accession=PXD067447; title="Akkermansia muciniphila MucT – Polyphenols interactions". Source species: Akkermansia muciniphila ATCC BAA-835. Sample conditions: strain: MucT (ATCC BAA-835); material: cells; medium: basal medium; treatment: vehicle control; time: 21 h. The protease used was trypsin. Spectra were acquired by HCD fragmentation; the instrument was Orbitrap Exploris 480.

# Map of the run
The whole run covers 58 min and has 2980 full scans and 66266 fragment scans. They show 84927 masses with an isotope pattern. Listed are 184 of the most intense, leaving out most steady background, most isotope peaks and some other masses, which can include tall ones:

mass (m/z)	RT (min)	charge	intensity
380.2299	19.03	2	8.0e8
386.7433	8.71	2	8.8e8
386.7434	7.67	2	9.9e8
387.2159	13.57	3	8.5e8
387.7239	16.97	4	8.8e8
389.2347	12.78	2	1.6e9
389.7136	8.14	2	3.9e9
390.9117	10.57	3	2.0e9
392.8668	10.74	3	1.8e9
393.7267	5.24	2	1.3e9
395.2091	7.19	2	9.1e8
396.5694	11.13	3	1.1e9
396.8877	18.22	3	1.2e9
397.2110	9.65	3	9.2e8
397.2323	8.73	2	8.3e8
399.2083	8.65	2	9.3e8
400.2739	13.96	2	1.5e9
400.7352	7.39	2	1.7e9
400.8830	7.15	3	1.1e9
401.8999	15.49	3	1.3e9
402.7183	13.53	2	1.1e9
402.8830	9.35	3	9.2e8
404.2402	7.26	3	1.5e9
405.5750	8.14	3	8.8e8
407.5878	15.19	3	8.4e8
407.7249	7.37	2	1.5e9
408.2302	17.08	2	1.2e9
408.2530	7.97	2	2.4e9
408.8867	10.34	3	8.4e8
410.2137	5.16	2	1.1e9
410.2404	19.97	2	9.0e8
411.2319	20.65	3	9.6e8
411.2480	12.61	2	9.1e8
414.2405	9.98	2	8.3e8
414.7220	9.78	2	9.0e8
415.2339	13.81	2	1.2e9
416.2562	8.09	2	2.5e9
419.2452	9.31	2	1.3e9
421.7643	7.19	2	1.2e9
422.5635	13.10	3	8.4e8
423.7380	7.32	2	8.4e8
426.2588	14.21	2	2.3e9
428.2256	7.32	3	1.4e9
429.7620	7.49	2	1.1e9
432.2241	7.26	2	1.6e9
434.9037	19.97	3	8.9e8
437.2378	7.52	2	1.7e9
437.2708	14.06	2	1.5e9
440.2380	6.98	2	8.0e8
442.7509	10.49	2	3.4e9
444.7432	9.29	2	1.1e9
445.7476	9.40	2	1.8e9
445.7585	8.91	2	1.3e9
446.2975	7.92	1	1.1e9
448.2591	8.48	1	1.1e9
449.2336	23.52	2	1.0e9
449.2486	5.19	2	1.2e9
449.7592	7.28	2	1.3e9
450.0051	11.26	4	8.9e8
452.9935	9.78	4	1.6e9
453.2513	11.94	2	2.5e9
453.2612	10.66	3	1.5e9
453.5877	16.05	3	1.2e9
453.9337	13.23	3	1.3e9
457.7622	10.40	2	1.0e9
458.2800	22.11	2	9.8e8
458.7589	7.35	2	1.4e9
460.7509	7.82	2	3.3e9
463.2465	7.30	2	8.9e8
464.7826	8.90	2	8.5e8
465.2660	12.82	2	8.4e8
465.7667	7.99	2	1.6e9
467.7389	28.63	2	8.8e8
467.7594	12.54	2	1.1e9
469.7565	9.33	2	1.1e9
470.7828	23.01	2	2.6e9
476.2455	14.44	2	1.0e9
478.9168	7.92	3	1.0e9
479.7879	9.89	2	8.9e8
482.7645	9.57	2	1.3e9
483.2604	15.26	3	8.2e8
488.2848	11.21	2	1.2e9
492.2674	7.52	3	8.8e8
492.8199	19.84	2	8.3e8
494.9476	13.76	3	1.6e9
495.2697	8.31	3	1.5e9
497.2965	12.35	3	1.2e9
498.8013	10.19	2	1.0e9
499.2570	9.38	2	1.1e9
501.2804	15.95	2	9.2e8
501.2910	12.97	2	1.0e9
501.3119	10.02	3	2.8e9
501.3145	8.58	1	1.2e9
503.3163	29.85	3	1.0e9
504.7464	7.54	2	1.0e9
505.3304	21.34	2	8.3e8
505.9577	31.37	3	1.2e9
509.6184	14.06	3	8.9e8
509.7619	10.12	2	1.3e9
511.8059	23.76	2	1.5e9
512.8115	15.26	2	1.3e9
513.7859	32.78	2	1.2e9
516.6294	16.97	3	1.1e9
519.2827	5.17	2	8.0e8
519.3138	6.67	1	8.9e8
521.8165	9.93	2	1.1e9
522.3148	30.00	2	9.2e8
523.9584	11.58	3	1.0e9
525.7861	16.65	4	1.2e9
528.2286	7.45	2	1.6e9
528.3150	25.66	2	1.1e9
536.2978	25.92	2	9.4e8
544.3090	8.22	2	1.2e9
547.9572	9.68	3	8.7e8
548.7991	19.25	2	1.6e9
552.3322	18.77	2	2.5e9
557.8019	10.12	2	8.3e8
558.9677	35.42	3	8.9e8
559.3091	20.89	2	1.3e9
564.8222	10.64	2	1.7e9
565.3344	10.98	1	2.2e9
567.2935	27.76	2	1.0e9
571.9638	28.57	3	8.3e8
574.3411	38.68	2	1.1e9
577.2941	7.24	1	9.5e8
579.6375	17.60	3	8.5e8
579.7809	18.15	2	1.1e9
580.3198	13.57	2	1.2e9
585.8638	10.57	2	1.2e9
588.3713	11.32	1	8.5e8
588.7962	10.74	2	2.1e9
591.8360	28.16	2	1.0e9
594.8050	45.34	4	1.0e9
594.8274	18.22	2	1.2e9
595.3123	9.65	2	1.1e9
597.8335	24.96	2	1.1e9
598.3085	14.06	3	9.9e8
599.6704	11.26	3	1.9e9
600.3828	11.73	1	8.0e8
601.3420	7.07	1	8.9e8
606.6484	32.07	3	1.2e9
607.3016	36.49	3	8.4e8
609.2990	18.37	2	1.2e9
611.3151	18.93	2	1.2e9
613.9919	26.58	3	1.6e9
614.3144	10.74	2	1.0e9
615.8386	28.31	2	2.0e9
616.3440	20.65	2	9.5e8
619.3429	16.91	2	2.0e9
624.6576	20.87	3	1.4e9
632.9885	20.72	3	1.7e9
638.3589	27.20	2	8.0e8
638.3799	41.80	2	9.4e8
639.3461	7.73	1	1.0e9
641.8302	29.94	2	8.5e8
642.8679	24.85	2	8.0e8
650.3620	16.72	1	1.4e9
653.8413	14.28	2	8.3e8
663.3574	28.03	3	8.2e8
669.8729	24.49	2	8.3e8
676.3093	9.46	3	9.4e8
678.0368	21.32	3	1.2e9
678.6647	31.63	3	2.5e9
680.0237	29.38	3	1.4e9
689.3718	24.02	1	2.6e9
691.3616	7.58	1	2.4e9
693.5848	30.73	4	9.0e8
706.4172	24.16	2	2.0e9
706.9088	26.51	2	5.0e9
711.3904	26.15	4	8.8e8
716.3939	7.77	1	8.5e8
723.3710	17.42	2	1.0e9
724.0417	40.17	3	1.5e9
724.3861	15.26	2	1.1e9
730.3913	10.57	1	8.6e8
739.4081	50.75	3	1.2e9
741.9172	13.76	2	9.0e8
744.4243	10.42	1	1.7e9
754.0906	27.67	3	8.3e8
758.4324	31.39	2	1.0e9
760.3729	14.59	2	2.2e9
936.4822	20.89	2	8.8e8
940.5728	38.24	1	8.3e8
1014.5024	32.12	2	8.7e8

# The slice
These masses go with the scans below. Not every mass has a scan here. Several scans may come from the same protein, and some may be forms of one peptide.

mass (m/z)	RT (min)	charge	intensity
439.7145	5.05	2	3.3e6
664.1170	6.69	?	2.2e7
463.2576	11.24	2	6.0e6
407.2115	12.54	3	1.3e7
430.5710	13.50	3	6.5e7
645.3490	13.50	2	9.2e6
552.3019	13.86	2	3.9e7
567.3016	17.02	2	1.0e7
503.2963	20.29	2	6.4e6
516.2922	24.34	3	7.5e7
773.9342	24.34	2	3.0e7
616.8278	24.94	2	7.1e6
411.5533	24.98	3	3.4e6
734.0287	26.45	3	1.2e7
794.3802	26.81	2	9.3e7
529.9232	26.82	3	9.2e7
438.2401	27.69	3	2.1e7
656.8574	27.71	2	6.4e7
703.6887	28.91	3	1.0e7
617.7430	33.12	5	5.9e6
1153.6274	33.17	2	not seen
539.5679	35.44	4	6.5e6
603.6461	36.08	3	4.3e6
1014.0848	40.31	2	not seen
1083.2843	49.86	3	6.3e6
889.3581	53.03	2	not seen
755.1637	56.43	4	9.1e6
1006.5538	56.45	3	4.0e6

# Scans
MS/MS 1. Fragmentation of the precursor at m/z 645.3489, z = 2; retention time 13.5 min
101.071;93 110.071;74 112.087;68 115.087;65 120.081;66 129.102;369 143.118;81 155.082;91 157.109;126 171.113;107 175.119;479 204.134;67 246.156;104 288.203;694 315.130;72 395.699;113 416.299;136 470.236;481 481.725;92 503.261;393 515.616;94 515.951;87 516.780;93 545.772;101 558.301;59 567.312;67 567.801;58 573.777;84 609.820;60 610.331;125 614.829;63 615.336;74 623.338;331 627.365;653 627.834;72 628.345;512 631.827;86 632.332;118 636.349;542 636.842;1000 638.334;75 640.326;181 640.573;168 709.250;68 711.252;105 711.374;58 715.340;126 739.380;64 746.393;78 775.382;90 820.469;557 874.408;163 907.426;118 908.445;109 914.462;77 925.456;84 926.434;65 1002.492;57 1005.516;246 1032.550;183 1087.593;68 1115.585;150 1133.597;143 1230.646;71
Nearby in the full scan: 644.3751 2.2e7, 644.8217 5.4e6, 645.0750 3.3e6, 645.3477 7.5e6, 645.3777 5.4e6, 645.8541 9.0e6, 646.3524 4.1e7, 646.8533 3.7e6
Peaks accounted for: 175.12 is y1 +R, 288.20 is y2 +I, 416.30 is y3 +K, 820.47 is y7, 1032.55 is y9 +PD, 516.78 is y9^2, 1133.60 is y10 +T, 470.24 is b4, 874.41 is b8, 1002.49 is b9 +K, 1115.59 is b10 +I, 558.30 is b10^2, 157.11 is y1-H2O, 1087.59 is a10, 636.35 is parent-H2O^2, 636.84 is parent-NH3^2, 112.09 is R-NH3 immonium, 120.08 is F immonium
Interpretation: RTPDGFAEKIR
Confidence in the match: probable, 90%

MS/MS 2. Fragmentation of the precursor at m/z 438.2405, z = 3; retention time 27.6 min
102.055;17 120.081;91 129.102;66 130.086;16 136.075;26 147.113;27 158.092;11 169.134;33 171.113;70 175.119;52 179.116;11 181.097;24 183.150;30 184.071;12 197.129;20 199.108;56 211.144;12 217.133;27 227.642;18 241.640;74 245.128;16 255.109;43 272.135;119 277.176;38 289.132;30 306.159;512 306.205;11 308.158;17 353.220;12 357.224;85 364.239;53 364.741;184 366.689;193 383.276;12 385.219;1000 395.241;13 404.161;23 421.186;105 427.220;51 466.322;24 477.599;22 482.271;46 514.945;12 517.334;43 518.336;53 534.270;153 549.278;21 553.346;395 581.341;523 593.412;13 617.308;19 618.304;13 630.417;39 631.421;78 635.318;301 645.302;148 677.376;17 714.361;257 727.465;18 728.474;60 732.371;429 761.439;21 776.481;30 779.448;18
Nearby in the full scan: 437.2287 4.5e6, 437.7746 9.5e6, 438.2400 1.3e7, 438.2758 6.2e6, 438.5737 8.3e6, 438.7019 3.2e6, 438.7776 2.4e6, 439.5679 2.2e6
Peaks accounted for: 175.12 is y1 +R, 306.16 is y2 +M, 421.19 is y3 +D, 534.27 is y4 +I, 635.32 is y5 +T, 732.37 is y6 +P, 366.69 is y6^2, 272.14 is b2 +DR, 385.22 is b3 +I, 482.27 is b4 +P, 241.64 is b4^2, 581.34 is b5 +V, 779.45 is b7 +PT, 158.09 is y1-NH3, 289.13 is y2-NH3, 404.16 is y3-NH3, 617.31 is y5-H2O, 714.36 is y6-H2O, 255.11 is b2-NH3, 357.22 is a3, 553.35 is a5, 169.13 is int(PV-CO), 171.11 is int(PT-CO), 181.10 is int(PT-H2O), 183.15 is int(IP-CO), 197.13 is int(PV), 199.11 is int(PT), 211.14 is int(IP), 427.22 is int(PTID)
Interpretation: DRIPVPTIDMR
Confidence in the match: confident, 99%

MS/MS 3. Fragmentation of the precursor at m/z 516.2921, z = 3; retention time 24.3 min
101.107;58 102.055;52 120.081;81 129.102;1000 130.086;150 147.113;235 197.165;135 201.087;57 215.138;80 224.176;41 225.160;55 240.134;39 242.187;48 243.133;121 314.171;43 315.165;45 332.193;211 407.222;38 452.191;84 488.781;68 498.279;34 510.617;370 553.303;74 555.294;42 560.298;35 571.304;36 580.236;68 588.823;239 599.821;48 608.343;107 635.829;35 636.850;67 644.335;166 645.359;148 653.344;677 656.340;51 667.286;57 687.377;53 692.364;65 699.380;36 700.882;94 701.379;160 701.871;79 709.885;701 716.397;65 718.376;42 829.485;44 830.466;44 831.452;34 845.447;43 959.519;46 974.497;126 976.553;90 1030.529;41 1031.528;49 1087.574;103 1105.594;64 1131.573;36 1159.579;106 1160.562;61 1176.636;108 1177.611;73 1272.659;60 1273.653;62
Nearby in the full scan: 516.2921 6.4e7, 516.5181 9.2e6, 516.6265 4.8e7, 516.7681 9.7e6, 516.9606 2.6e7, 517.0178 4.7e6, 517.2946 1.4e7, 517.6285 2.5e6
Peaks accounted for: 147.11 is y1 +K, 332.19 is y3 +GQ, 560.30 is y5 +LD, 716.40 is y6 +R, 829.49 is y7 +I, 976.55 is y8 +F, 488.78 is y8^2, 1105.59 is y9 +E, 553.30 is y9^2, 1176.64 is y10 +A, 588.82 is y10^2, 653.34 is y11^2 +E, 709.89 is y12^2 +L, 242.19 is b2 +KL, 571.30 is b5 +EAE, 718.38 is b6 +F, 831.45 is b7 +I, 608.34 is b10^2 +RLD, 636.85 is b11^2 +G, 700.88 is b12^2 +Q, 129.10 is y1-H2O, 130.09 is y1-NH3, 315.17 is y3-NH3, 699.38 is y6-NH3, 959.52 is y8-NH3, 1087.57 is y9-H2O, 644.34 is y11-H2O^2, 701.38 is y12-NH3^2, 224.18 is b2-H2O, 225.16 is b2-NH3, 407.22 is b7-H2O^2, 599.82 is b10-NH3^2, 692.36 is b12-NH3^2, 101.11 is a1, 510.62 is parent-NH3^3, 201.09 is int(EA), 215.14 is int(LE-CO), 243.13 is int(LE), 314.17 is int(LEA), 102.06 is E immonium, 120.08 is F immonium
Interpretation: KLEAEFIRLDGQK
Confidence in the match: confident, 99%

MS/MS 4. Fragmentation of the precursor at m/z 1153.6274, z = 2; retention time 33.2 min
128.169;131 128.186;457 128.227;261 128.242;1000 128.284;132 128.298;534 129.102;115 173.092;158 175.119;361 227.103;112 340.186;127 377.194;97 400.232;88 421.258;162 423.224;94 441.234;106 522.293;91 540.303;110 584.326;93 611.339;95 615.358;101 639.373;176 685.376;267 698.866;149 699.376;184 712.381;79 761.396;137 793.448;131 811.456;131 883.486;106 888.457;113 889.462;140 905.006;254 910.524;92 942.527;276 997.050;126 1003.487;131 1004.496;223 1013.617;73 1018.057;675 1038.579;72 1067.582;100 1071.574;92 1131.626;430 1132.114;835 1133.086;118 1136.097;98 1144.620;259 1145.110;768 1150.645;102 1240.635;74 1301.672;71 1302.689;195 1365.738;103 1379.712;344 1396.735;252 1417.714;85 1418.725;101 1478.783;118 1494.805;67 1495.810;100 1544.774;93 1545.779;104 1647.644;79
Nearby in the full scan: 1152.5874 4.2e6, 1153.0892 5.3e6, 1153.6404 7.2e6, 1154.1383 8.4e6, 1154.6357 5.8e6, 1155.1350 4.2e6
Peaks accounted for: 175.12 is y1 +R, 685.38 is y6, 942.53 is y8 +TR, 1071.57 is y9 +E, 1396.74 is y12 +PVE, 698.87 is y12^2, 1495.81 is y13 +V, 905.01 is y16^2 +LTV, 1018.06 is y18^2 +PE, 1067.58 is y19^2 +V, 173.09 is b2 +TA, 611.34 is b6, 712.38 is b7 +T, 811.46 is b8 +V, 910.52 is b9 +V, 1379.71 is y12-NH3, 1478.78 is y13-NH3, 793.45 is b8-H2O, 1144.62 is parent-H2O^2, 1145.11 is parent-NH3^2, 340.19 is int(PEL), 441.23 is int(PELT), 540.30 is int(PELTV), 639.37 is int(PELTVV)
Interpretation: TAVPELTVVPVEETRPGWVAR
Confidence in the match: confident, 99%

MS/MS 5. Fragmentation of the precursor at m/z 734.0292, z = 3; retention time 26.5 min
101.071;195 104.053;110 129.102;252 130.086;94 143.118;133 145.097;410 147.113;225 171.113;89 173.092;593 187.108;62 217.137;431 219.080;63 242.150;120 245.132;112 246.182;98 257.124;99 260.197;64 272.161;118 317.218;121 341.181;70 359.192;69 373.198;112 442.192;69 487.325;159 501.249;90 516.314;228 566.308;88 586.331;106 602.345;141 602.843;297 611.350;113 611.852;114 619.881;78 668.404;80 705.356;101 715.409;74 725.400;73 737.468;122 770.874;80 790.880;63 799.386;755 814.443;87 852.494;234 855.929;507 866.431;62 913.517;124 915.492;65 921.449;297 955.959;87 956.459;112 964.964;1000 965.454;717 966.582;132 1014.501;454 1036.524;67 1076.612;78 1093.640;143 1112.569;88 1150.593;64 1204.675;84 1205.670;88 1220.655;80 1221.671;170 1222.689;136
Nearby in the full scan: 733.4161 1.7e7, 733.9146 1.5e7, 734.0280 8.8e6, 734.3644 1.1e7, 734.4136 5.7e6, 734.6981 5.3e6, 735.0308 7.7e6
Peaks accounted for: 147.11 is y1 +K, 260.20 is y2 +L, 516.31 is y5 +AGQ, 566.31 is y10^2, 705.36 is y12^2 +YD, 770.87 is y13^2 +M, 799.39 is y14^2 +G, 855.93 is y15^2 +L, 921.45 is y16^2 +M, 964.96 is y17^2 +S, 1014.50 is y18^2 +V, 173.09 is b2 +TA, 272.16 is b3 +V, 359.19 is b4 +S, 129.10 is y1-H2O, 130.09 is y1-NH3, 790.88 is y14-NH3^2, 955.96 is y17-H2O^2, 956.46 is y17-NH3^2, 341.18 is b4-H2O, 145.10 is a2, 143.12 is int(AV-CO), 171.11 is int(AV), 187.11 is int(VS), 219.08 is int(SM), 242.15 is int(QL), 257.12 is int(AGQ), 101.07 is Q immonium, 104.05 is M immonium
Interpretation: TAVSMLGMYDDRTKDAGQLK
Confidence in the match: confident, 99%
Likely interfering peptide: MIQQIDHIGIAVK (2+, m/z 733.41): 245.13 is b2, 246.18 is y2, 317.22 is y3, 487.33 is y5, 501.25 is b4, 737.47 is y7, 852.49 is y8, 1036.52 is b9, 1093.64 is y10

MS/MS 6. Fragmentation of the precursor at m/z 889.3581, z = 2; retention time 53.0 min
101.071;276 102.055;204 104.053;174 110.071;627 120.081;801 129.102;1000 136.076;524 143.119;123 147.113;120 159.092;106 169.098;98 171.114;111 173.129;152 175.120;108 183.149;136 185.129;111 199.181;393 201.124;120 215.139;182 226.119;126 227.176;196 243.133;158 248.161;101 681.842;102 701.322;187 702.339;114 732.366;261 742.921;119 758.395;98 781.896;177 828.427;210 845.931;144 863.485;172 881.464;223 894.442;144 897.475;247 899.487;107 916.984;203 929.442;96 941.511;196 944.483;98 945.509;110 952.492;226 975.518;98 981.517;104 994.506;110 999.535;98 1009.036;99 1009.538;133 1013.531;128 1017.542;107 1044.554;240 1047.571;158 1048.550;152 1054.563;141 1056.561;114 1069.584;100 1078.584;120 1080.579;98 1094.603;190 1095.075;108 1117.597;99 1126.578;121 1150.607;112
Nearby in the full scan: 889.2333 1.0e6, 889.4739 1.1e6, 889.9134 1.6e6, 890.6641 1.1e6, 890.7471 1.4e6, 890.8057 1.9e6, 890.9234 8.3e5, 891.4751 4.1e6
Peaks accounted for: -
Interpretation: unknown

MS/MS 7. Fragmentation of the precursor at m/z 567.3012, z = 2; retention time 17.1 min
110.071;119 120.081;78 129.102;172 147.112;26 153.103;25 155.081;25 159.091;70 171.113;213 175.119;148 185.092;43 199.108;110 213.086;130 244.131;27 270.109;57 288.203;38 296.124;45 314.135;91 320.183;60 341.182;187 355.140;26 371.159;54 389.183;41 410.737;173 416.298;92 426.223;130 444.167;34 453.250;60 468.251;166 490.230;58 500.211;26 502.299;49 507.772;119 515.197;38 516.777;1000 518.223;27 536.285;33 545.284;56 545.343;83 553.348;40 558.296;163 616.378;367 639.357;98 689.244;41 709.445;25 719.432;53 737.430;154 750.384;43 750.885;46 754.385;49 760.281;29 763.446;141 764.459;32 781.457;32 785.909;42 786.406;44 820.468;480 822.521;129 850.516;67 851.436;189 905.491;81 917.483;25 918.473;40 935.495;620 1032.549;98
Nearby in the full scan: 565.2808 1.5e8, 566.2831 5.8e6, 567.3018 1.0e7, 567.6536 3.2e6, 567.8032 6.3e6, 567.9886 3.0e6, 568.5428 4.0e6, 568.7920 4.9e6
Compared with scan 1, the neutral mass is about 156.10 Da lighter. The peaks in common include scan 1's y1, y2, y3, y7, y9 and y9^2. Shifted by that mass: scan 1's b4 to 314.14 (b3 here).
Peaks accounted for: 175.12 is y1 +R, 288.20 is y2 +I, 416.30 is y3 +K, 545.34 is y4 +E, 616.38 is y5 +A, 763.45 is y6 +F, 820.47 is y7 +G, 410.74 is y7^2, 935.50 is y8 +D, 468.25 is y8^2, 1032.55 is y9 +P, 516.78 is y9^2, 199.11 is b2 +TP, 314.14 is b3 +D, 371.16 is b4 +G, 518.22 is b5 +F, 917.48 is y8-H2O, 918.47 is y8-NH3, 507.77 is y9-H2O^2, 296.12 is b3-H2O, 500.21 is b5-H2O, 171.11 is a2, 490.23 is a5, 558.30 is parent-H2O^2, 185.09 is int(PD-CO), 213.09 is int(PD), 270.11 is int(PDG), 120.08 is F immonium
Interpretation: TPDGFAEKIR
Confidence in the match: confident, 99%
Likely interfering peptide: VVRPTPSIPDHEVVR (3+, m/z 567.65): 502.30 is y4, 553.35 is b5, 639.36 is y5, 737.43 is b7, 754.39 is y6, 850.52 is b8, 851.44 is y7

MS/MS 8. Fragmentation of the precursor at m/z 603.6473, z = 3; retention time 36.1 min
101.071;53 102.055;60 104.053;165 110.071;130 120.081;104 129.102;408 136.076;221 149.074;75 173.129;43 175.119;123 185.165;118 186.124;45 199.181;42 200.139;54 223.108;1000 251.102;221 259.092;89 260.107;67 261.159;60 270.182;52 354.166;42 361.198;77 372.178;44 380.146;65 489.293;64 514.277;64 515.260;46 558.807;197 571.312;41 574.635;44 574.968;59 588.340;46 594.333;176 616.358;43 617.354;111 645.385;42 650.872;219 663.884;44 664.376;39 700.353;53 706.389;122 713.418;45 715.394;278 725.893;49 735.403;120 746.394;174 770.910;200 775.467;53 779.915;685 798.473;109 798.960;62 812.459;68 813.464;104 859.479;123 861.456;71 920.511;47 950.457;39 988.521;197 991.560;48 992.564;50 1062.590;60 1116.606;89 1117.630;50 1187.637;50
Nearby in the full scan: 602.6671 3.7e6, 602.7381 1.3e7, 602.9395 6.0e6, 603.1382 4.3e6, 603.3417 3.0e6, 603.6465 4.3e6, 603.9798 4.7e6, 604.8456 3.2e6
Peaks accounted for: 175.12 is y1 +R, 361.20 is y2 +W, 489.29 is y3 +K, 617.35 is y4 +Q, 746.39 is y5 +E, 859.48 is y6 +I, 988.52 is y7 +E, 1116.61 is y8 +K, 558.81 is y8^2, 594.33 is y9^2 +A, 650.87 is y10^2 +L, 715.39 is y11^2 +E, 779.92 is y12^2 +E, 574.64 is y13^3 +Y, 251.10 is b2 +SY, 380.15 is b3 +E, 706.39 is y11-H2O^2, 770.91 is y12-H2O^2, 223.11 is a2, 200.14 is int(AK), 259.09 is int(EE), 354.17 is int(EEL-H2O), 372.18 is int(EEL), 101.07 is Q immonium, 102.06 is E immonium, 136.08 is Y immonium, 574.97 is y13^3 isotope
Interpretation: SYEELAKEIEQKWR
Confidence in the match: confident, 99%

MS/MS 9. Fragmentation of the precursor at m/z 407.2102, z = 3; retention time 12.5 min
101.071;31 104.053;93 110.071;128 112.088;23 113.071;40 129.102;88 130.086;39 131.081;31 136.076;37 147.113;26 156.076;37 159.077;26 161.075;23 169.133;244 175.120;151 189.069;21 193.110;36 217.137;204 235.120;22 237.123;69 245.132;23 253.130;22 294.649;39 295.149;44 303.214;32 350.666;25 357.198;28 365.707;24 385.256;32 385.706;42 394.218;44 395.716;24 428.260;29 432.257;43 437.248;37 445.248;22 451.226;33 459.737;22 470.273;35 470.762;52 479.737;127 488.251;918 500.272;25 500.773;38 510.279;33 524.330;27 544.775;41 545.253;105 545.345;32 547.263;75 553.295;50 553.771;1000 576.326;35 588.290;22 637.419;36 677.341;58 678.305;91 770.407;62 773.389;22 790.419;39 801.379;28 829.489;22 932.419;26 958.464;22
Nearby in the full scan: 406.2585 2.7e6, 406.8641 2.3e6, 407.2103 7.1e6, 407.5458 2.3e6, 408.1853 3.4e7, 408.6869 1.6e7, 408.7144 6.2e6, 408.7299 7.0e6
Peaks accounted for: 175.12 is y1 +R, 437.25 is y3 +VY, 365.71 is y5^2 +HR, 394.22 is y6^2 +G, 459.74 is y7^2 +M, 488.25 is y8^2 +G, 553.77 is y9^2 +M, 245.13 is b2 +IM, 576.33 is y4-NH3, 357.20 is y5-NH3^2, 770.41 is y6-NH3, 385.71 is y6-NH3^2, 451.23 is y7-NH3^2, 958.46 is y8-NH3, 479.74 is y8-NH3^2, 545.25 is y9-NH3^2, 217.14 is a2, 161.08 is int(MG-CO), 189.07 is int(MG), 104.05 is M immonium, 110.07 is H immonium, 112.09 is R-NH3 immonium, 136.08 is Y immonium
Interpretation: IMGMGHRVYR
Confidence in the match: confident, 99%

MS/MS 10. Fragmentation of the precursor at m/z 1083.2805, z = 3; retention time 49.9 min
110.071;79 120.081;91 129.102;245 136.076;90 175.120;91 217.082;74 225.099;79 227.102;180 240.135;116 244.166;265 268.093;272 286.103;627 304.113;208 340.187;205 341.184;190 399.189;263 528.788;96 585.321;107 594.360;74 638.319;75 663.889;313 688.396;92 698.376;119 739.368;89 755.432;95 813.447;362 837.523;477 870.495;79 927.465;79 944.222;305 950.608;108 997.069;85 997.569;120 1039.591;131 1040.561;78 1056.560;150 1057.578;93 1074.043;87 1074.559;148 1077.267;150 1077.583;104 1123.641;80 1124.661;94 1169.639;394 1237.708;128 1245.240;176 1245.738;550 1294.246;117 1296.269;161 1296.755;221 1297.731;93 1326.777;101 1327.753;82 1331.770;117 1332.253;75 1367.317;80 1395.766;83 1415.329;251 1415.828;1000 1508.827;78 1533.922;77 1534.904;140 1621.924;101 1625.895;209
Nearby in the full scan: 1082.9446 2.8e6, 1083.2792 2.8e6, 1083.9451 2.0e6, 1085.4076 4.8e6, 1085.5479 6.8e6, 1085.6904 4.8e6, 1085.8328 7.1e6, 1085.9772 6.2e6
Peaks accounted for: 175.12 is y1 +R, 688.40 is y6, 1326.78 is y12, 663.89 is y12^2, 1625.90 is y15 +PSD, 813.45 is y15^2, 1039.59 is y19^2, 1056.56 is b9, 528.79 is b9^2, 1169.64 is b10 +L, 585.32 is b10^2, 1395.77 is b12 +PE, 698.38 is b12^2, 1508.83 is b13 +L, 1621.92 is b14 +L, 1077.27 is parent-NH3^3, 340.19 is int(LPE)
Interpretation: SLRSQLEELLPELLPSDPTQAIKGTELIR isolated at M+1
Confidence in the match: probable, 90%

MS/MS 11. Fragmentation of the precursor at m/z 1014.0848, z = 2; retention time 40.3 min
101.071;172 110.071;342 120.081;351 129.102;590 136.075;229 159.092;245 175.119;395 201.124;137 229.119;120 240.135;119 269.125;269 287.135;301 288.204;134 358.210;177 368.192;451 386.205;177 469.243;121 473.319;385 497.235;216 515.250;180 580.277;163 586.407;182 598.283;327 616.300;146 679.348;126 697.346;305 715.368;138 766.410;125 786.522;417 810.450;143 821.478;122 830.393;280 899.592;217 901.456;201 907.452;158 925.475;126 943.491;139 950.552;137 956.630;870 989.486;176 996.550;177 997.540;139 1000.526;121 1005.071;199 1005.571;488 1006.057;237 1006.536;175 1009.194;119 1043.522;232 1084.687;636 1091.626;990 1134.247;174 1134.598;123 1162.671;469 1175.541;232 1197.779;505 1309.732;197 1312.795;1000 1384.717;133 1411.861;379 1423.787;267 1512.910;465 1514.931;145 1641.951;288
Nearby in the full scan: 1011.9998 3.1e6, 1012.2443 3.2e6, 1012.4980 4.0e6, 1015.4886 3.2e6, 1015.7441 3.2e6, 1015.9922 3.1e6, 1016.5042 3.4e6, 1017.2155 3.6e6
Peaks accounted for: 175.12 is y1 +R, 288.20 is y2 +I, 473.32 is y4 +GK, 586.41 is y5 +L, 786.52 is y7 +SL, 899.59 is y8 +L, 956.63 is y9 +G, 1084.69 is y10 +Q, 1197.78 is y11 +L, 1312.80 is y12 +D, 1411.86 is y13 +V, 1512.91 is y14 +T, 1641.95 is y15 +E, 821.48 is y15^2, 287.14 is b4, 386.21 is b5 +V, 515.25 is b6 +E, 616.30 is b7 +T, 715.37 is b8 +V, 830.39 is b9 +D, 943.49 is b10 +L, 269.13 is b4-H2O, 368.19 is b5-H2O, 497.24 is b6-H2O, 598.28 is b7-H2O, 697.35 is b8-H2O, 925.48 is b10-H2O, 101.07 is a2, 358.21 is a5, 1005.07 is parent-H2O^2, 1005.57 is parent-NH3^2, 201.12 is int(TV), 229.12 is int(VE)
Interpretation: AGGTVETVDLQGLSLLGKIR
Confidence in the match: confident, 99%

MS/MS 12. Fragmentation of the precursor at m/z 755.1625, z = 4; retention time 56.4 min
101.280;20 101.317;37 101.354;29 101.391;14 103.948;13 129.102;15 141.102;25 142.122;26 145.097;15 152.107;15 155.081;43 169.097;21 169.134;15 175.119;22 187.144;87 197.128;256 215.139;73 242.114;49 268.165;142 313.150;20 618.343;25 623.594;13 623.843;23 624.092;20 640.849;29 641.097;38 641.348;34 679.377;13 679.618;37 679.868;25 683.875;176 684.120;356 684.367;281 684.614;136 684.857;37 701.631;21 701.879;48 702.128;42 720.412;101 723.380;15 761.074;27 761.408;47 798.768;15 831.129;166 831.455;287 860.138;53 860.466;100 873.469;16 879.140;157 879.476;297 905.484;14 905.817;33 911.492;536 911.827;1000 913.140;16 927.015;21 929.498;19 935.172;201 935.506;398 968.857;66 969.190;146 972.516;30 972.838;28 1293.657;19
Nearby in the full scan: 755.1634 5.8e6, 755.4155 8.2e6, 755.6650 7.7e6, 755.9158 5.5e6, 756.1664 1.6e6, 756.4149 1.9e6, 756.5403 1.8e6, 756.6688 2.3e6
Peaks accounted for: 175.12 is y1 +R, 720.41 is y11^2, 927.02 is y15^2, 618.34 is y15^3, 723.38 is y18^3 +EAD, 761.07 is y19^3 +L, 798.77 is y20^3 +L, 831.13 is y21^3 +P, 860.14 is y22^3 +S, 879.14 is y23^3 +G, 911.49 is y24^3 +P, 935.17 is y25^3 +A, 701.63 is y25^4, 968.86 is y26^3 +T, 215.14 is b2 +LT, 197.13 is b2-H2O, 268.17 is b3-H2O, 187.14 is a2, 242.11 is int(PGS), 313.15 is int(APGS), 701.88 is y25^4 isotope, 702.13 is y25^4 2nd isotope, 761.41 is y19^3 isotope, 860.47 is y22^3 isotope, 879.48 is y23^3 isotope, 911.83 is y24^3 isotope, 935.51 is y25^3 isotope, 969.19 is y26^3 isotope
Interpretation: LTAPGSPLLEADRAADYILSRFFPQLR
Confidence in the match: probable, 90%

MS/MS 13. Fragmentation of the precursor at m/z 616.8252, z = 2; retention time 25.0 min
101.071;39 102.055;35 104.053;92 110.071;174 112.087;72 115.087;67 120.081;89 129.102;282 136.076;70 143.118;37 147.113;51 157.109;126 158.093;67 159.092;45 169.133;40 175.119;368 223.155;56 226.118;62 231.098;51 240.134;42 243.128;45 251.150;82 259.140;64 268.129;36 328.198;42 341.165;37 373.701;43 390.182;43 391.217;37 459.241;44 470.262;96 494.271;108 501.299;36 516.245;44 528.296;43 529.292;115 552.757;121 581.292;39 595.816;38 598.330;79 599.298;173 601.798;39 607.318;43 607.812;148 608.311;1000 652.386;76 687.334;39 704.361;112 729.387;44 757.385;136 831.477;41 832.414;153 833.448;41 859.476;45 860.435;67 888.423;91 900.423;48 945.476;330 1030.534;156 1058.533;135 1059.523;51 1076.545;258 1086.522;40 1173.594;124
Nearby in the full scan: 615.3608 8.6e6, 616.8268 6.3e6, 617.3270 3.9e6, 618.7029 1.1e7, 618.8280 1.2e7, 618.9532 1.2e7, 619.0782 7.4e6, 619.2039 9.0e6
Peaks accounted for: 175.12 is y1 +R, 704.36 is y6, 832.41 is y8 +GA, 1076.55 is y10 +MI, 529.29 is b5, 757.39 is b7 +PM, 888.42 is b8 +M, 1058.53 is b10 +GI, 157.11 is y1-H2O, 158.09 is y1-NH3, 328.20 is y3-NH3, 459.24 is y4-NH3, 687.33 is y6-NH3, 1059.52 is y10-NH3, 501.30 is a5, 729.39 is a7, 860.44 is a8, 1030.53 is a10, 608.31 is parent-NH3^2, 226.12 is int(GAP), 104.05 is M immonium, 112.09 is R-NH3 immonium
Interpretation: RMIGAPMMGIR
Confidence in the match: confident, 99%

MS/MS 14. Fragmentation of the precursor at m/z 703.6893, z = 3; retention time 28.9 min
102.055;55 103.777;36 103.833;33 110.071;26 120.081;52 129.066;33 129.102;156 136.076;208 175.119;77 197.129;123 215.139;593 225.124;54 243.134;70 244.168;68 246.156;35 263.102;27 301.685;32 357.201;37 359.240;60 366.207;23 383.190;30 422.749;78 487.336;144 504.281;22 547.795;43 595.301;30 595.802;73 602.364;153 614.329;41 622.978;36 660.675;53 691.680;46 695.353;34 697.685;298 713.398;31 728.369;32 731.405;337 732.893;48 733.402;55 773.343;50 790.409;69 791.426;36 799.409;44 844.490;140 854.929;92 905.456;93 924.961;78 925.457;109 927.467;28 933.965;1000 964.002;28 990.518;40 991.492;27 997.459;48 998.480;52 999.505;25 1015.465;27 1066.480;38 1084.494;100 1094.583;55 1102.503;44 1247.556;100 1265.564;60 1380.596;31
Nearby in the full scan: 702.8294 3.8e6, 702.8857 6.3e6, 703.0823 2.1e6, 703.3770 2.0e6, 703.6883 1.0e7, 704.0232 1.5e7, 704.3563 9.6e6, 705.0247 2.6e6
Peaks accounted for: 175.12 is y1 +R, 246.16 is y2 +A, 359.24 is y3 +L, 487.34 is y4 +K, 244.17 is y4^2, 602.36 is y5 +D, 301.69 is y5^2, 731.41 is y6 +E, 366.21 is y6^2, 844.49 is y7 +I, 422.75 is y7^2, 504.28 is y8^2 +Y, 1094.58 is y9 +S, 547.80 is y9^2, 732.89 is y12^2 +RVD, 790.41 is y13^2 +D, 854.93 is y14^2 +E, 905.46 is y15^2 +T, 933.97 is y16^2 +G, 622.98 is y16^3, 660.68 is y17^3 +I, 243.13 is b2 +EI, 1015.47 is b9, 1102.50 is b10 +S, 1265.56 is b11 +Y, 713.40 is y6-H2O, 357.20 is y6-H2O^2, 924.96 is y16-H2O^2, 925.46 is y16-NH3^2, 225.12 is b2-H2O, 383.19 is b4-H2O, 997.46 is b9-H2O, 1084.49 is b10-H2O, 1247.56 is b11-H2O, 102.06 is a1, 215.14 is a2, 697.69 is parent-H2O^3, 136.08 is Y immonium
Interpretation: EIGTEDRVDSYIEDKLAR
Confidence in the match: confident, 99%

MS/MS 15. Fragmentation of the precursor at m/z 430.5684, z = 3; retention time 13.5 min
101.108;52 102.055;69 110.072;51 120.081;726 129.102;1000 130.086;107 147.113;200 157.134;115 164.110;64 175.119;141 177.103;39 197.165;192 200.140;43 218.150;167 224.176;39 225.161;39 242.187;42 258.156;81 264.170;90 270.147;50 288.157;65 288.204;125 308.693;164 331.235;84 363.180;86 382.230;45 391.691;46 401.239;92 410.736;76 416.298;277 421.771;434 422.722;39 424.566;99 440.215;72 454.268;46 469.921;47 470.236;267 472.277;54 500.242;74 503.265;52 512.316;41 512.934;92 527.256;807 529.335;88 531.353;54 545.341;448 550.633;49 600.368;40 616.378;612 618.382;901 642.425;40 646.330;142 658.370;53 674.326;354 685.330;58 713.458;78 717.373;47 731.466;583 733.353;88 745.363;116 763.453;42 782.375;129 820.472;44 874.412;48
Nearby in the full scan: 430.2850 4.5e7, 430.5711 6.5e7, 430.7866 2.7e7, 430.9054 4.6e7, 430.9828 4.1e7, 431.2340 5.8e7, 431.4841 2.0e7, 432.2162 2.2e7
Same neutral mass as scan 1, in a different charge state and at about the same time. The peaks in common include that scan's b4, b8, y1, y2, y3 and y7.
Peaks accounted for: 175.12 is y1 +R, 288.20 is y2 +I, 416.30 is y3 +K, 545.34 is y4 +E, 616.38 is y5 +A, 308.69 is y5^2, 763.45 is y6 +F, 382.23 is y6^2, 820.47 is y7 +G, 410.74 is y7^2, 258.16 is b2 +RT, 470.24 is b4 +PD, 527.26 is b5 +G, 674.33 is b6 +F, 745.36 is b7 +A, 874.41 is b8 +E, 200.14 is y3-NH3^2, 264.17 is y4-H2O^2, 646.33 is a6, 717.37 is a7, 424.57 is parent-H2O^3, 101.11 is K immonium, 102.06 is E immonium, 120.08 is F immonium
Interpretation: RTPDGFAEKIR
Confidence in the match: probable, 90%
Likely interfering peptide: KISSILAK (2+, m/z 430.29): 147.11 is y1, 218.15 is y2, 242.19 is b2, 331.24 is y3, 529.34 is b5, 531.35 is y5, 618.38 is y6, 713.46 is b7, 731.47 is y7

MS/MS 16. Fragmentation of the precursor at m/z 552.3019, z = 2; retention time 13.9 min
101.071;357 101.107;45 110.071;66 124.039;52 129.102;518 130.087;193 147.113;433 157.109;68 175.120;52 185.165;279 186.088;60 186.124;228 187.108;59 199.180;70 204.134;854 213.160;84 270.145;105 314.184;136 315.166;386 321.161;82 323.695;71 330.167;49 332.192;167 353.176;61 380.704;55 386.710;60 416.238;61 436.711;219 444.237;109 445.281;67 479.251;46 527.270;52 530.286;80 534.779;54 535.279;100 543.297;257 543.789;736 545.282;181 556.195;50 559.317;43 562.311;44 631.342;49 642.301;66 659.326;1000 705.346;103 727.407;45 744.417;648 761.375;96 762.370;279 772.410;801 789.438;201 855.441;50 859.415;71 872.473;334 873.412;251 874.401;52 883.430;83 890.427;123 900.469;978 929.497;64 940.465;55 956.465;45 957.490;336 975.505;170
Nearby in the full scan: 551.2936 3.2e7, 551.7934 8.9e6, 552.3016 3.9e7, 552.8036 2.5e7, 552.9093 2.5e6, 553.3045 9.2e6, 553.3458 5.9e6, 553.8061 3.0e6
Peaks accounted for: 147.11 is y1 +K, 204.13 is y2 +G, 332.19 is y3 +Q, 445.28 is y4 +L, 559.32 is y5 +N, 444.24 is b3 +RTW, 545.28 is b4 +T, 659.33 is b5 +N, 330.17 is b5^2, 772.41 is b6 +L, 386.71 is b6^2, 900.47 is b7 +Q, 957.49 is b8 +G, 479.25 is b8^2, 129.10 is y1-H2O, 130.09 is y1-NH3, 186.12 is y2-H2O, 187.11 is y2-NH3, 314.18 is y3-H2O, 315.17 is y3-NH3, 527.27 is b4-H2O, 642.30 is b5-NH3, 321.16 is b5-H2O^2, 940.47 is b8-NH3, 416.24 is a3, 744.42 is a6, 872.47 is a7, 929.50 is a8, 543.30 is parent-H2O^2, 543.79 is parent-NH3^2, 186.09 is int(QG), 101.07 is Q immonium, 101.11 is K immonium
Interpretation: RTWTNLQGK
Confidence in the match: confident, 99%

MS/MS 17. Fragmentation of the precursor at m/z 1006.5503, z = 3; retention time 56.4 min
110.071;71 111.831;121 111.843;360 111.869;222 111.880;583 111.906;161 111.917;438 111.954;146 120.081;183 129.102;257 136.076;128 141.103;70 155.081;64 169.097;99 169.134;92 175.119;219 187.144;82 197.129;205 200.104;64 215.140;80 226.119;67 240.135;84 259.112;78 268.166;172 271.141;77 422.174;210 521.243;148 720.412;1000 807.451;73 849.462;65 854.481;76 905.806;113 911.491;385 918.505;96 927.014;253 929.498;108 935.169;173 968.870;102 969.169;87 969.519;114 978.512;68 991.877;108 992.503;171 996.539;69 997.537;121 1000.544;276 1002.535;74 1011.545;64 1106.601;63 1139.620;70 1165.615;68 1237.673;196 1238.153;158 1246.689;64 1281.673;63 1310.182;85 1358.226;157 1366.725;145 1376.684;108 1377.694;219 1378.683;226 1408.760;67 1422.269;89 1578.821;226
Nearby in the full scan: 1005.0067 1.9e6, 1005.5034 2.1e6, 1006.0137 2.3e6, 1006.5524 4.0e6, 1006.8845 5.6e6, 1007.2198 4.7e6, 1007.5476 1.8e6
Same neutral mass as scan 12, at another charge and at about the same time. Recurring here: scan 12's b2, y1, y11^2, y15^2, y24^3 and y25^3.
Peaks accounted for: 175.12 is y1 +R, 807.45 is y6, 720.41 is y11^2, 927.01 is y15^2, 1366.73 is y24^2, 911.49 is y24^3, 935.17 is y25^3 +A, 215.14 is b2 +LT, 1165.62 is b12, 1578.82 is b16, 1422.27 is b26^2, 918.51 is y15-NH3^2, 1011.55 is y17-NH3^2, 1237.67 is y21-NH3^2, 1358.23 is y24-NH3^2, 197.13 is b2-H2O, 268.17 is b3-H2O, 187.14 is a2, 1000.54 is parent-H2O^3, 226.12 is int(APG), 120.08 is F immonium, 136.08 is Y immonium
Interpretation: LTAPGSPLLEADRAADYILSRFFPQLR
Confidence in the match: possible, 60%

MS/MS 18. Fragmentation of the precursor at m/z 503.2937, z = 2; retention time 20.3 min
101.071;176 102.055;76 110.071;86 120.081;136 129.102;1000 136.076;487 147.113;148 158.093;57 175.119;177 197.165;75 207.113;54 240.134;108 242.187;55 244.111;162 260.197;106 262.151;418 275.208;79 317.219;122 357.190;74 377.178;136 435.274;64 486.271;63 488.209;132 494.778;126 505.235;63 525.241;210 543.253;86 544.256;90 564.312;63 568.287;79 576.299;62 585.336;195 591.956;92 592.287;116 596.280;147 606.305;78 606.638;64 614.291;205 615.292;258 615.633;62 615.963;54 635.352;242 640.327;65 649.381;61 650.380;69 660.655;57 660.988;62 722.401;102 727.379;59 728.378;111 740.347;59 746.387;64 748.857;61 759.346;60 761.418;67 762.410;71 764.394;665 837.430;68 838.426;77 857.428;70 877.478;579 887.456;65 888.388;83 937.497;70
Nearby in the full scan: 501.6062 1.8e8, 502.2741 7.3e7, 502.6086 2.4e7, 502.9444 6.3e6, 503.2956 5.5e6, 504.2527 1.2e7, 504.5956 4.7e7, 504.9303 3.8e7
Compared with scan 3, the neutral mass is about 541.28 Da lighter. Shared peaks include scan 3's b2. Shifted by that mass: that scan's y6 to 175.12 (y1 here), y8 to 435.27 (y3 here), y9 to 564.31 (y4 here), y10 to 635.35 (y5 here).
Peaks accounted for: 175.12 is y1 +R, 435.27 is y3 +FI, 564.31 is y4 +E, 635.35 is y5 +A, 764.39 is y6 +E, 877.48 is y7 +L, 242.19 is b2 +KL, 158.09 is y1-NH3, 746.39 is y6-H2O, 494.78 is parent-NH3^2, 102.06 is E immonium, 120.08 is F immonium
Interpretation: KLEAEFIR
Confidence in the match: confident, 99%

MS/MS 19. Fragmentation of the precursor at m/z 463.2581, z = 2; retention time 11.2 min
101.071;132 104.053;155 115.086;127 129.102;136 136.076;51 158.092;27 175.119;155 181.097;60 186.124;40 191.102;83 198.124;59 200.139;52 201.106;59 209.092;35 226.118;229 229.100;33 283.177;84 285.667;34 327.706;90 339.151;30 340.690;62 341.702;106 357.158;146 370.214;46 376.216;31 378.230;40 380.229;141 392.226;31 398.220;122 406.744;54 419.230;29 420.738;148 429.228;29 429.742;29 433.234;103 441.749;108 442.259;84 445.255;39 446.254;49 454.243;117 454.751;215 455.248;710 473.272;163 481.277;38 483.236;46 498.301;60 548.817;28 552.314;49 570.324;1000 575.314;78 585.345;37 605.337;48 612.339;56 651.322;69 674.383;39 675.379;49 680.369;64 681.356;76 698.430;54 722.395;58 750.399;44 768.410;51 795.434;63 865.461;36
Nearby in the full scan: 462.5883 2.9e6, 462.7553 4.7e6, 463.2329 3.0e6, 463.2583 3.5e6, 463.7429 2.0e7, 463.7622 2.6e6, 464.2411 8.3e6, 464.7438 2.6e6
Peaks accounted for: -
Interpretation: no peptide assigned
A peptide near this m/z would explain some peaks: MPQPPGKTA (2+, m/z 463.74): 191.10 is y2, 229.10 is b2, 357.16 is b3, 376.22 is y4, 473.27 is y5, 570.32 is y6, 795.43 is y8

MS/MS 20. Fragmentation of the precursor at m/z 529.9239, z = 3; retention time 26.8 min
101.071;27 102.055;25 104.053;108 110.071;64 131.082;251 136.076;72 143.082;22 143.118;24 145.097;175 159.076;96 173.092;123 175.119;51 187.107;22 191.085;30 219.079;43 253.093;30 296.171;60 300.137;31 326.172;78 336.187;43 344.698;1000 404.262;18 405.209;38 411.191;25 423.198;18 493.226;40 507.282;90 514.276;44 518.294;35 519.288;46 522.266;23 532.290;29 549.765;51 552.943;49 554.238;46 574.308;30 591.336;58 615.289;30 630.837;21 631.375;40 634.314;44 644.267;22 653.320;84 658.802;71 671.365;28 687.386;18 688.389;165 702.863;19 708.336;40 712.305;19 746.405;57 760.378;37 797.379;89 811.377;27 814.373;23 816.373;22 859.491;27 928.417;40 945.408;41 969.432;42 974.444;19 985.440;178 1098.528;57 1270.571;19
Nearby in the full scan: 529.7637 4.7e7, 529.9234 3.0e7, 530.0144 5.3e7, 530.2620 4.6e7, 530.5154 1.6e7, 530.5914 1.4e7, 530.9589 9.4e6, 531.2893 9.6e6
Compared with scan 5, the neutral mass is about 612.32 Da lighter. Recurring here: that scan's b2. Shifted by that mass, divided by the ion's charge: scan 5's y14^2 to 493.23 (y8^2 here), y15^2 to 549.77 (y9^2 here), y16^2 to 615.29 (y10^2 here), y17^2 to 658.80 (y11^2 here), y18^2 to 708.34 (y12^2 here).
Peaks accounted for: 404.26 is y3 +RTK, 519.29 is y4 +D, 634.31 is y5 +D, 797.38 is y6 +Y, 928.42 is y7 +M, 985.44 is y8 +G, 493.23 is y8^2, 1098.53 is y9 +L, 549.77 is y9^2, 615.29 is y10^2 +M, 658.80 is y11^2 +S, 708.34 is y12^2 +V, 173.09 is b2 +TA, 145.10 is a2, 104.05 is M immonium, 136.08 is Y immonium
Interpretation: TAVSMLGMYDDRTK
Confidence in the match: confident, 99%
Likely interfering peptide: SAMGLHDVYEPLDPPYRR (4+, m/z 529.76): 159.08 is b2, 175.12 is y1, 591.34 is y4, 688.39 is y5, 712.31 is b7, 811.38 is b8, 974.44 is b9

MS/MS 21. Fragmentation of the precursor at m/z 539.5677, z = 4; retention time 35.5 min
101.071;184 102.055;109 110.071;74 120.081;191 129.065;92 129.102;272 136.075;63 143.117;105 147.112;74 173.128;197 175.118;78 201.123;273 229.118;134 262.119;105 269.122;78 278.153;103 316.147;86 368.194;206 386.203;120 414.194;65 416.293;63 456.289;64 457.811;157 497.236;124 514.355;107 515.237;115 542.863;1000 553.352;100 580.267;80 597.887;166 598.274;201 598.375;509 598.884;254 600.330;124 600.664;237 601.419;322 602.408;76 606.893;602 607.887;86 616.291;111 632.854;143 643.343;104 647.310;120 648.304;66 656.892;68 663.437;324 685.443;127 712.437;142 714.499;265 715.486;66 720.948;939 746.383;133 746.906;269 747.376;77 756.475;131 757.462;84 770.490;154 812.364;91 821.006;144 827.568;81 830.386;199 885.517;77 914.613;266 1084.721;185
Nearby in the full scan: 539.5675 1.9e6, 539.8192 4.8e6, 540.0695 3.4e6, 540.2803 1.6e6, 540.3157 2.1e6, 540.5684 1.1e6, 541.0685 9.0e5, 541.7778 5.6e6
Compared with scan 11, the neutral mass is about 128.09 Da heavier. Shared peaks include that scan's b5, b7 and b9. Moved by the same mass: that scan's y2 to 416.29 (y3 here), y4 to 601.42 (y5 here), y5 to 714.50 (y6 here), y7 to 914.61 (y8 here), y9 to 1084.72 (y10 here).
Peaks accounted for: 147.11 is y1 +K, 416.29 is y3 +IR, 601.42 is y5 +GK, 714.50 is y6 +L, 827.57 is y7 +L, 914.61 is y8 +S, 457.81 is y8^2, 514.36 is y9^2 +L, 1084.72 is y10 +G, 542.86 is y10^2, 606.89 is y11^2 +Q, 663.44 is y12^2 +L, 720.95 is y13^2 +D, 770.49 is y14^2 +V, 821.01 is y15^2 +T, 885.52 is y16^2 +E, 129.07 is b2 +AG, 386.20 is b5 +GTV, 515.24 is b6 +E, 616.29 is b7 +T, 830.39 is b9 +VD, 129.10 is y1-H2O, 597.89 is y11-H2O^2, 598.38 is y11-NH3^2, 712.44 is y13-NH3^2, 269.12 is b4-H2O, 368.19 is b5-H2O, 497.24 is b6-H2O, 598.27 is b7-H2O, 812.36 is b9-H2O, 101.07 is a2, 173.13 is int(TV-CO), 201.12 is int(TV), 229.12 is int(VE), 316.15 is int(TVD), 102.06 is E immonium
Interpretation: AGGTVETVDLQGLSLLGKIRK
Confidence in the match: confident, 99%

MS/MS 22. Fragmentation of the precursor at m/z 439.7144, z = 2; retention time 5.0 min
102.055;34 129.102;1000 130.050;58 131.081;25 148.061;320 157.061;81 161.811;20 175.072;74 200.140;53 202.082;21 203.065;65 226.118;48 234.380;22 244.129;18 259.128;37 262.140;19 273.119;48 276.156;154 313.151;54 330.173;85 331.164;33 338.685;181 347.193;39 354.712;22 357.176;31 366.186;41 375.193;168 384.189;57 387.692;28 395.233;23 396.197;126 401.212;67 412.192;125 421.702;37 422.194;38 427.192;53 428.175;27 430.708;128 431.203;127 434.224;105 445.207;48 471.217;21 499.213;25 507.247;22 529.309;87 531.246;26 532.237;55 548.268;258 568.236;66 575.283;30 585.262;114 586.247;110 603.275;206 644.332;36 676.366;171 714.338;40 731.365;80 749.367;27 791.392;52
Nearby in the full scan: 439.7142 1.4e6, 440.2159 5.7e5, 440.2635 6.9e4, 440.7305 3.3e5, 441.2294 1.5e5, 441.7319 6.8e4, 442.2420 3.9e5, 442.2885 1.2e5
Peaks accounted for: -
Interpretation: unassigned

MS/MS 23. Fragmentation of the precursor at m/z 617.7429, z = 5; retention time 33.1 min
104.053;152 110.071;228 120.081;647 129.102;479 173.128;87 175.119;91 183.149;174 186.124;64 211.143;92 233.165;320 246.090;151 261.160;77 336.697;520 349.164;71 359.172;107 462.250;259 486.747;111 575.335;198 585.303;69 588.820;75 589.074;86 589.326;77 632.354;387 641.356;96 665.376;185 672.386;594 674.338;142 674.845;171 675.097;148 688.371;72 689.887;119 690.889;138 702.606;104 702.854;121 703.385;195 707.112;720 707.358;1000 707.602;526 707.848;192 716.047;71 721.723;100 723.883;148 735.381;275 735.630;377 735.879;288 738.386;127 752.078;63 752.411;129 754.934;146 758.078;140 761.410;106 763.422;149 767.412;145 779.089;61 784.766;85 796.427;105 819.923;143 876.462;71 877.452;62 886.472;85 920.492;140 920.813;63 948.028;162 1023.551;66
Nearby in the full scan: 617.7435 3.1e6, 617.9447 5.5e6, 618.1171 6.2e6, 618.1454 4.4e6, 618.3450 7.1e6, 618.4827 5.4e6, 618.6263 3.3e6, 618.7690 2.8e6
Peaks accounted for: 175.12 is y1 +R, 349.16 is y3 +CA, 462.25 is y4 +I, 575.34 is y5 +L, 672.39 is y6 +P, 336.70 is y6^2, 723.88 is y14^2, 886.47 is y25^3, 689.89 is b13^2, 763.42 is b14^2 +F, 721.72 is b21^3, 767.41 is b22^3 +H, 211.14 is b2-NH3, 110.07 is H immonium, 120.08 is F immonium
Interpretation: KVVTGSDIPRPDLFISAGHATHIPLICAR
Confidence in the match: probable, 90%

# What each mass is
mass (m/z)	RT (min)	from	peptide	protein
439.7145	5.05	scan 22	unknown	-
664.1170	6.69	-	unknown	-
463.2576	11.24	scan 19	unknown	-
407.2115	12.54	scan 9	IMGMGHRVYR	Citrate synthase (B2ULK6)
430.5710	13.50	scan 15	RTPDGFAEKIR	Nucleoside-diphosphate sugar epimerase (B2UNG7)
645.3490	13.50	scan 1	RTPDGFAEKIR	Nucleoside-diphosphate sugar epimerase (B2UNG7)
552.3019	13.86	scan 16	RTWTNLQGK	SLA1 homology domain-containing protein (B2UKX2)
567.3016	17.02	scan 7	TPDGFAEKIR	Nucleoside-diphosphate sugar epimerase (B2UNG7)
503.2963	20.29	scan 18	KLEAEFIR	SLA1 homology domain-containing protein (B2UKX2)
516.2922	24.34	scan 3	KLEAEFIRLDGQK	SLA1 homology domain-containing protein (B2UKX2)
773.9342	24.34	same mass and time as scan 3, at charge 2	KLEAEFIRLDGQK	SLA1 homology domain-containing protein (B2UKX2)
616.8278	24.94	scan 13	RMIGAPMMGIR	Uncharacterized protein (B2UP33)
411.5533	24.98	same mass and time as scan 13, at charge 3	RMIGAPMMGIR	Uncharacterized protein (B2UP33)
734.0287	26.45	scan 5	TAVSMLGMYDDRTKDAGQLK	Citrate synthase (B2ULK6)
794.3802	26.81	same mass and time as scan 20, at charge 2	TAVSMLGMYDDRTK	Citrate synthase (B2ULK6)
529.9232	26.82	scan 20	TAVSMLGMYDDRTK	Citrate synthase (B2ULK6)
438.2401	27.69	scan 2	DRIPVPTIDMR	Citrate synthase (B2ULK6)
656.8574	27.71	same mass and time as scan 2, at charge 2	DRIPVPTIDMR	Citrate synthase (B2ULK6)
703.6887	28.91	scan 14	EIGTEDRVDSYIEDKLAR	Citrate synthase (B2ULK6)
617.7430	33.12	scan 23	KVVTGSDIPRPDLFISAGHATHIPLICAR	Nucleoside-diphosphate sugar epimerase (B2UNG7)
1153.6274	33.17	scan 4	TAVPELTVVPVEETRPGWVAR	Nucleoside-diphosphate sugar epimerase (B2UNG7)
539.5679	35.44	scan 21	AGGTVETVDLQGLSLLGKIRK	Nucleoside-diphosphate sugar epimerase (B2UNG7)
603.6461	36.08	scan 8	SYEELAKEIEQKWR	SLA1 homology domain-containing protein (B2UKX2)
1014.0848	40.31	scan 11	AGGTVETVDLQGLSLLGKIR	Nucleoside-diphosphate sugar epimerase (B2UNG7)
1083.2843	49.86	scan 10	SLRSQLEELLPELLPSDPTQAIKGTELIR isolated at M+1	Uncharacterized protein (B2UP33)
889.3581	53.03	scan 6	unknown	-
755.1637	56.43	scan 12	LTAPGSPLLEADRAADYILSRFFPQLR	Nucleoside-diphosphate sugar epimerase (B2UNG7)
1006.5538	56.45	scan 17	LTAPGSPLLEADRAADYILSRFFPQLR (uncertain)	Nucleoside-diphosphate sugar epimerase (B2UNG7), if the peptide is right

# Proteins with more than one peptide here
- Scans 1, 4, 7, 11, 12, 15, 21 and 23: 7 peptides of Nucleoside-diphosphate sugar epimerase (Amuc_0441, B2UNG7). These scans cover residues 28-76, 178-209 and 279-305 of its 307 residues. Scan 17 may belong here too.
- Scans 2, 5, 9, 14 and 20: 5 peptides of Citrate synthase (Amuc_1572, B2ULK6). These scans cover residues 106-125, 239-256, 260-269 and 370-380 of its 380 residues.
- Scans 3, 8, 16 and 18: 4 peptides of SLA1 homology domain-containing protein (Amuc_1423, B2UKX2). These scans cover residues 35-56 and 378-391 of its 403 residues.
- Scans 10 and 13: 2 peptides of Uncharacterized protein (Amuc_1993, B2UP33). These scans cover residues 2-30 and 162-172 of its 315 residues.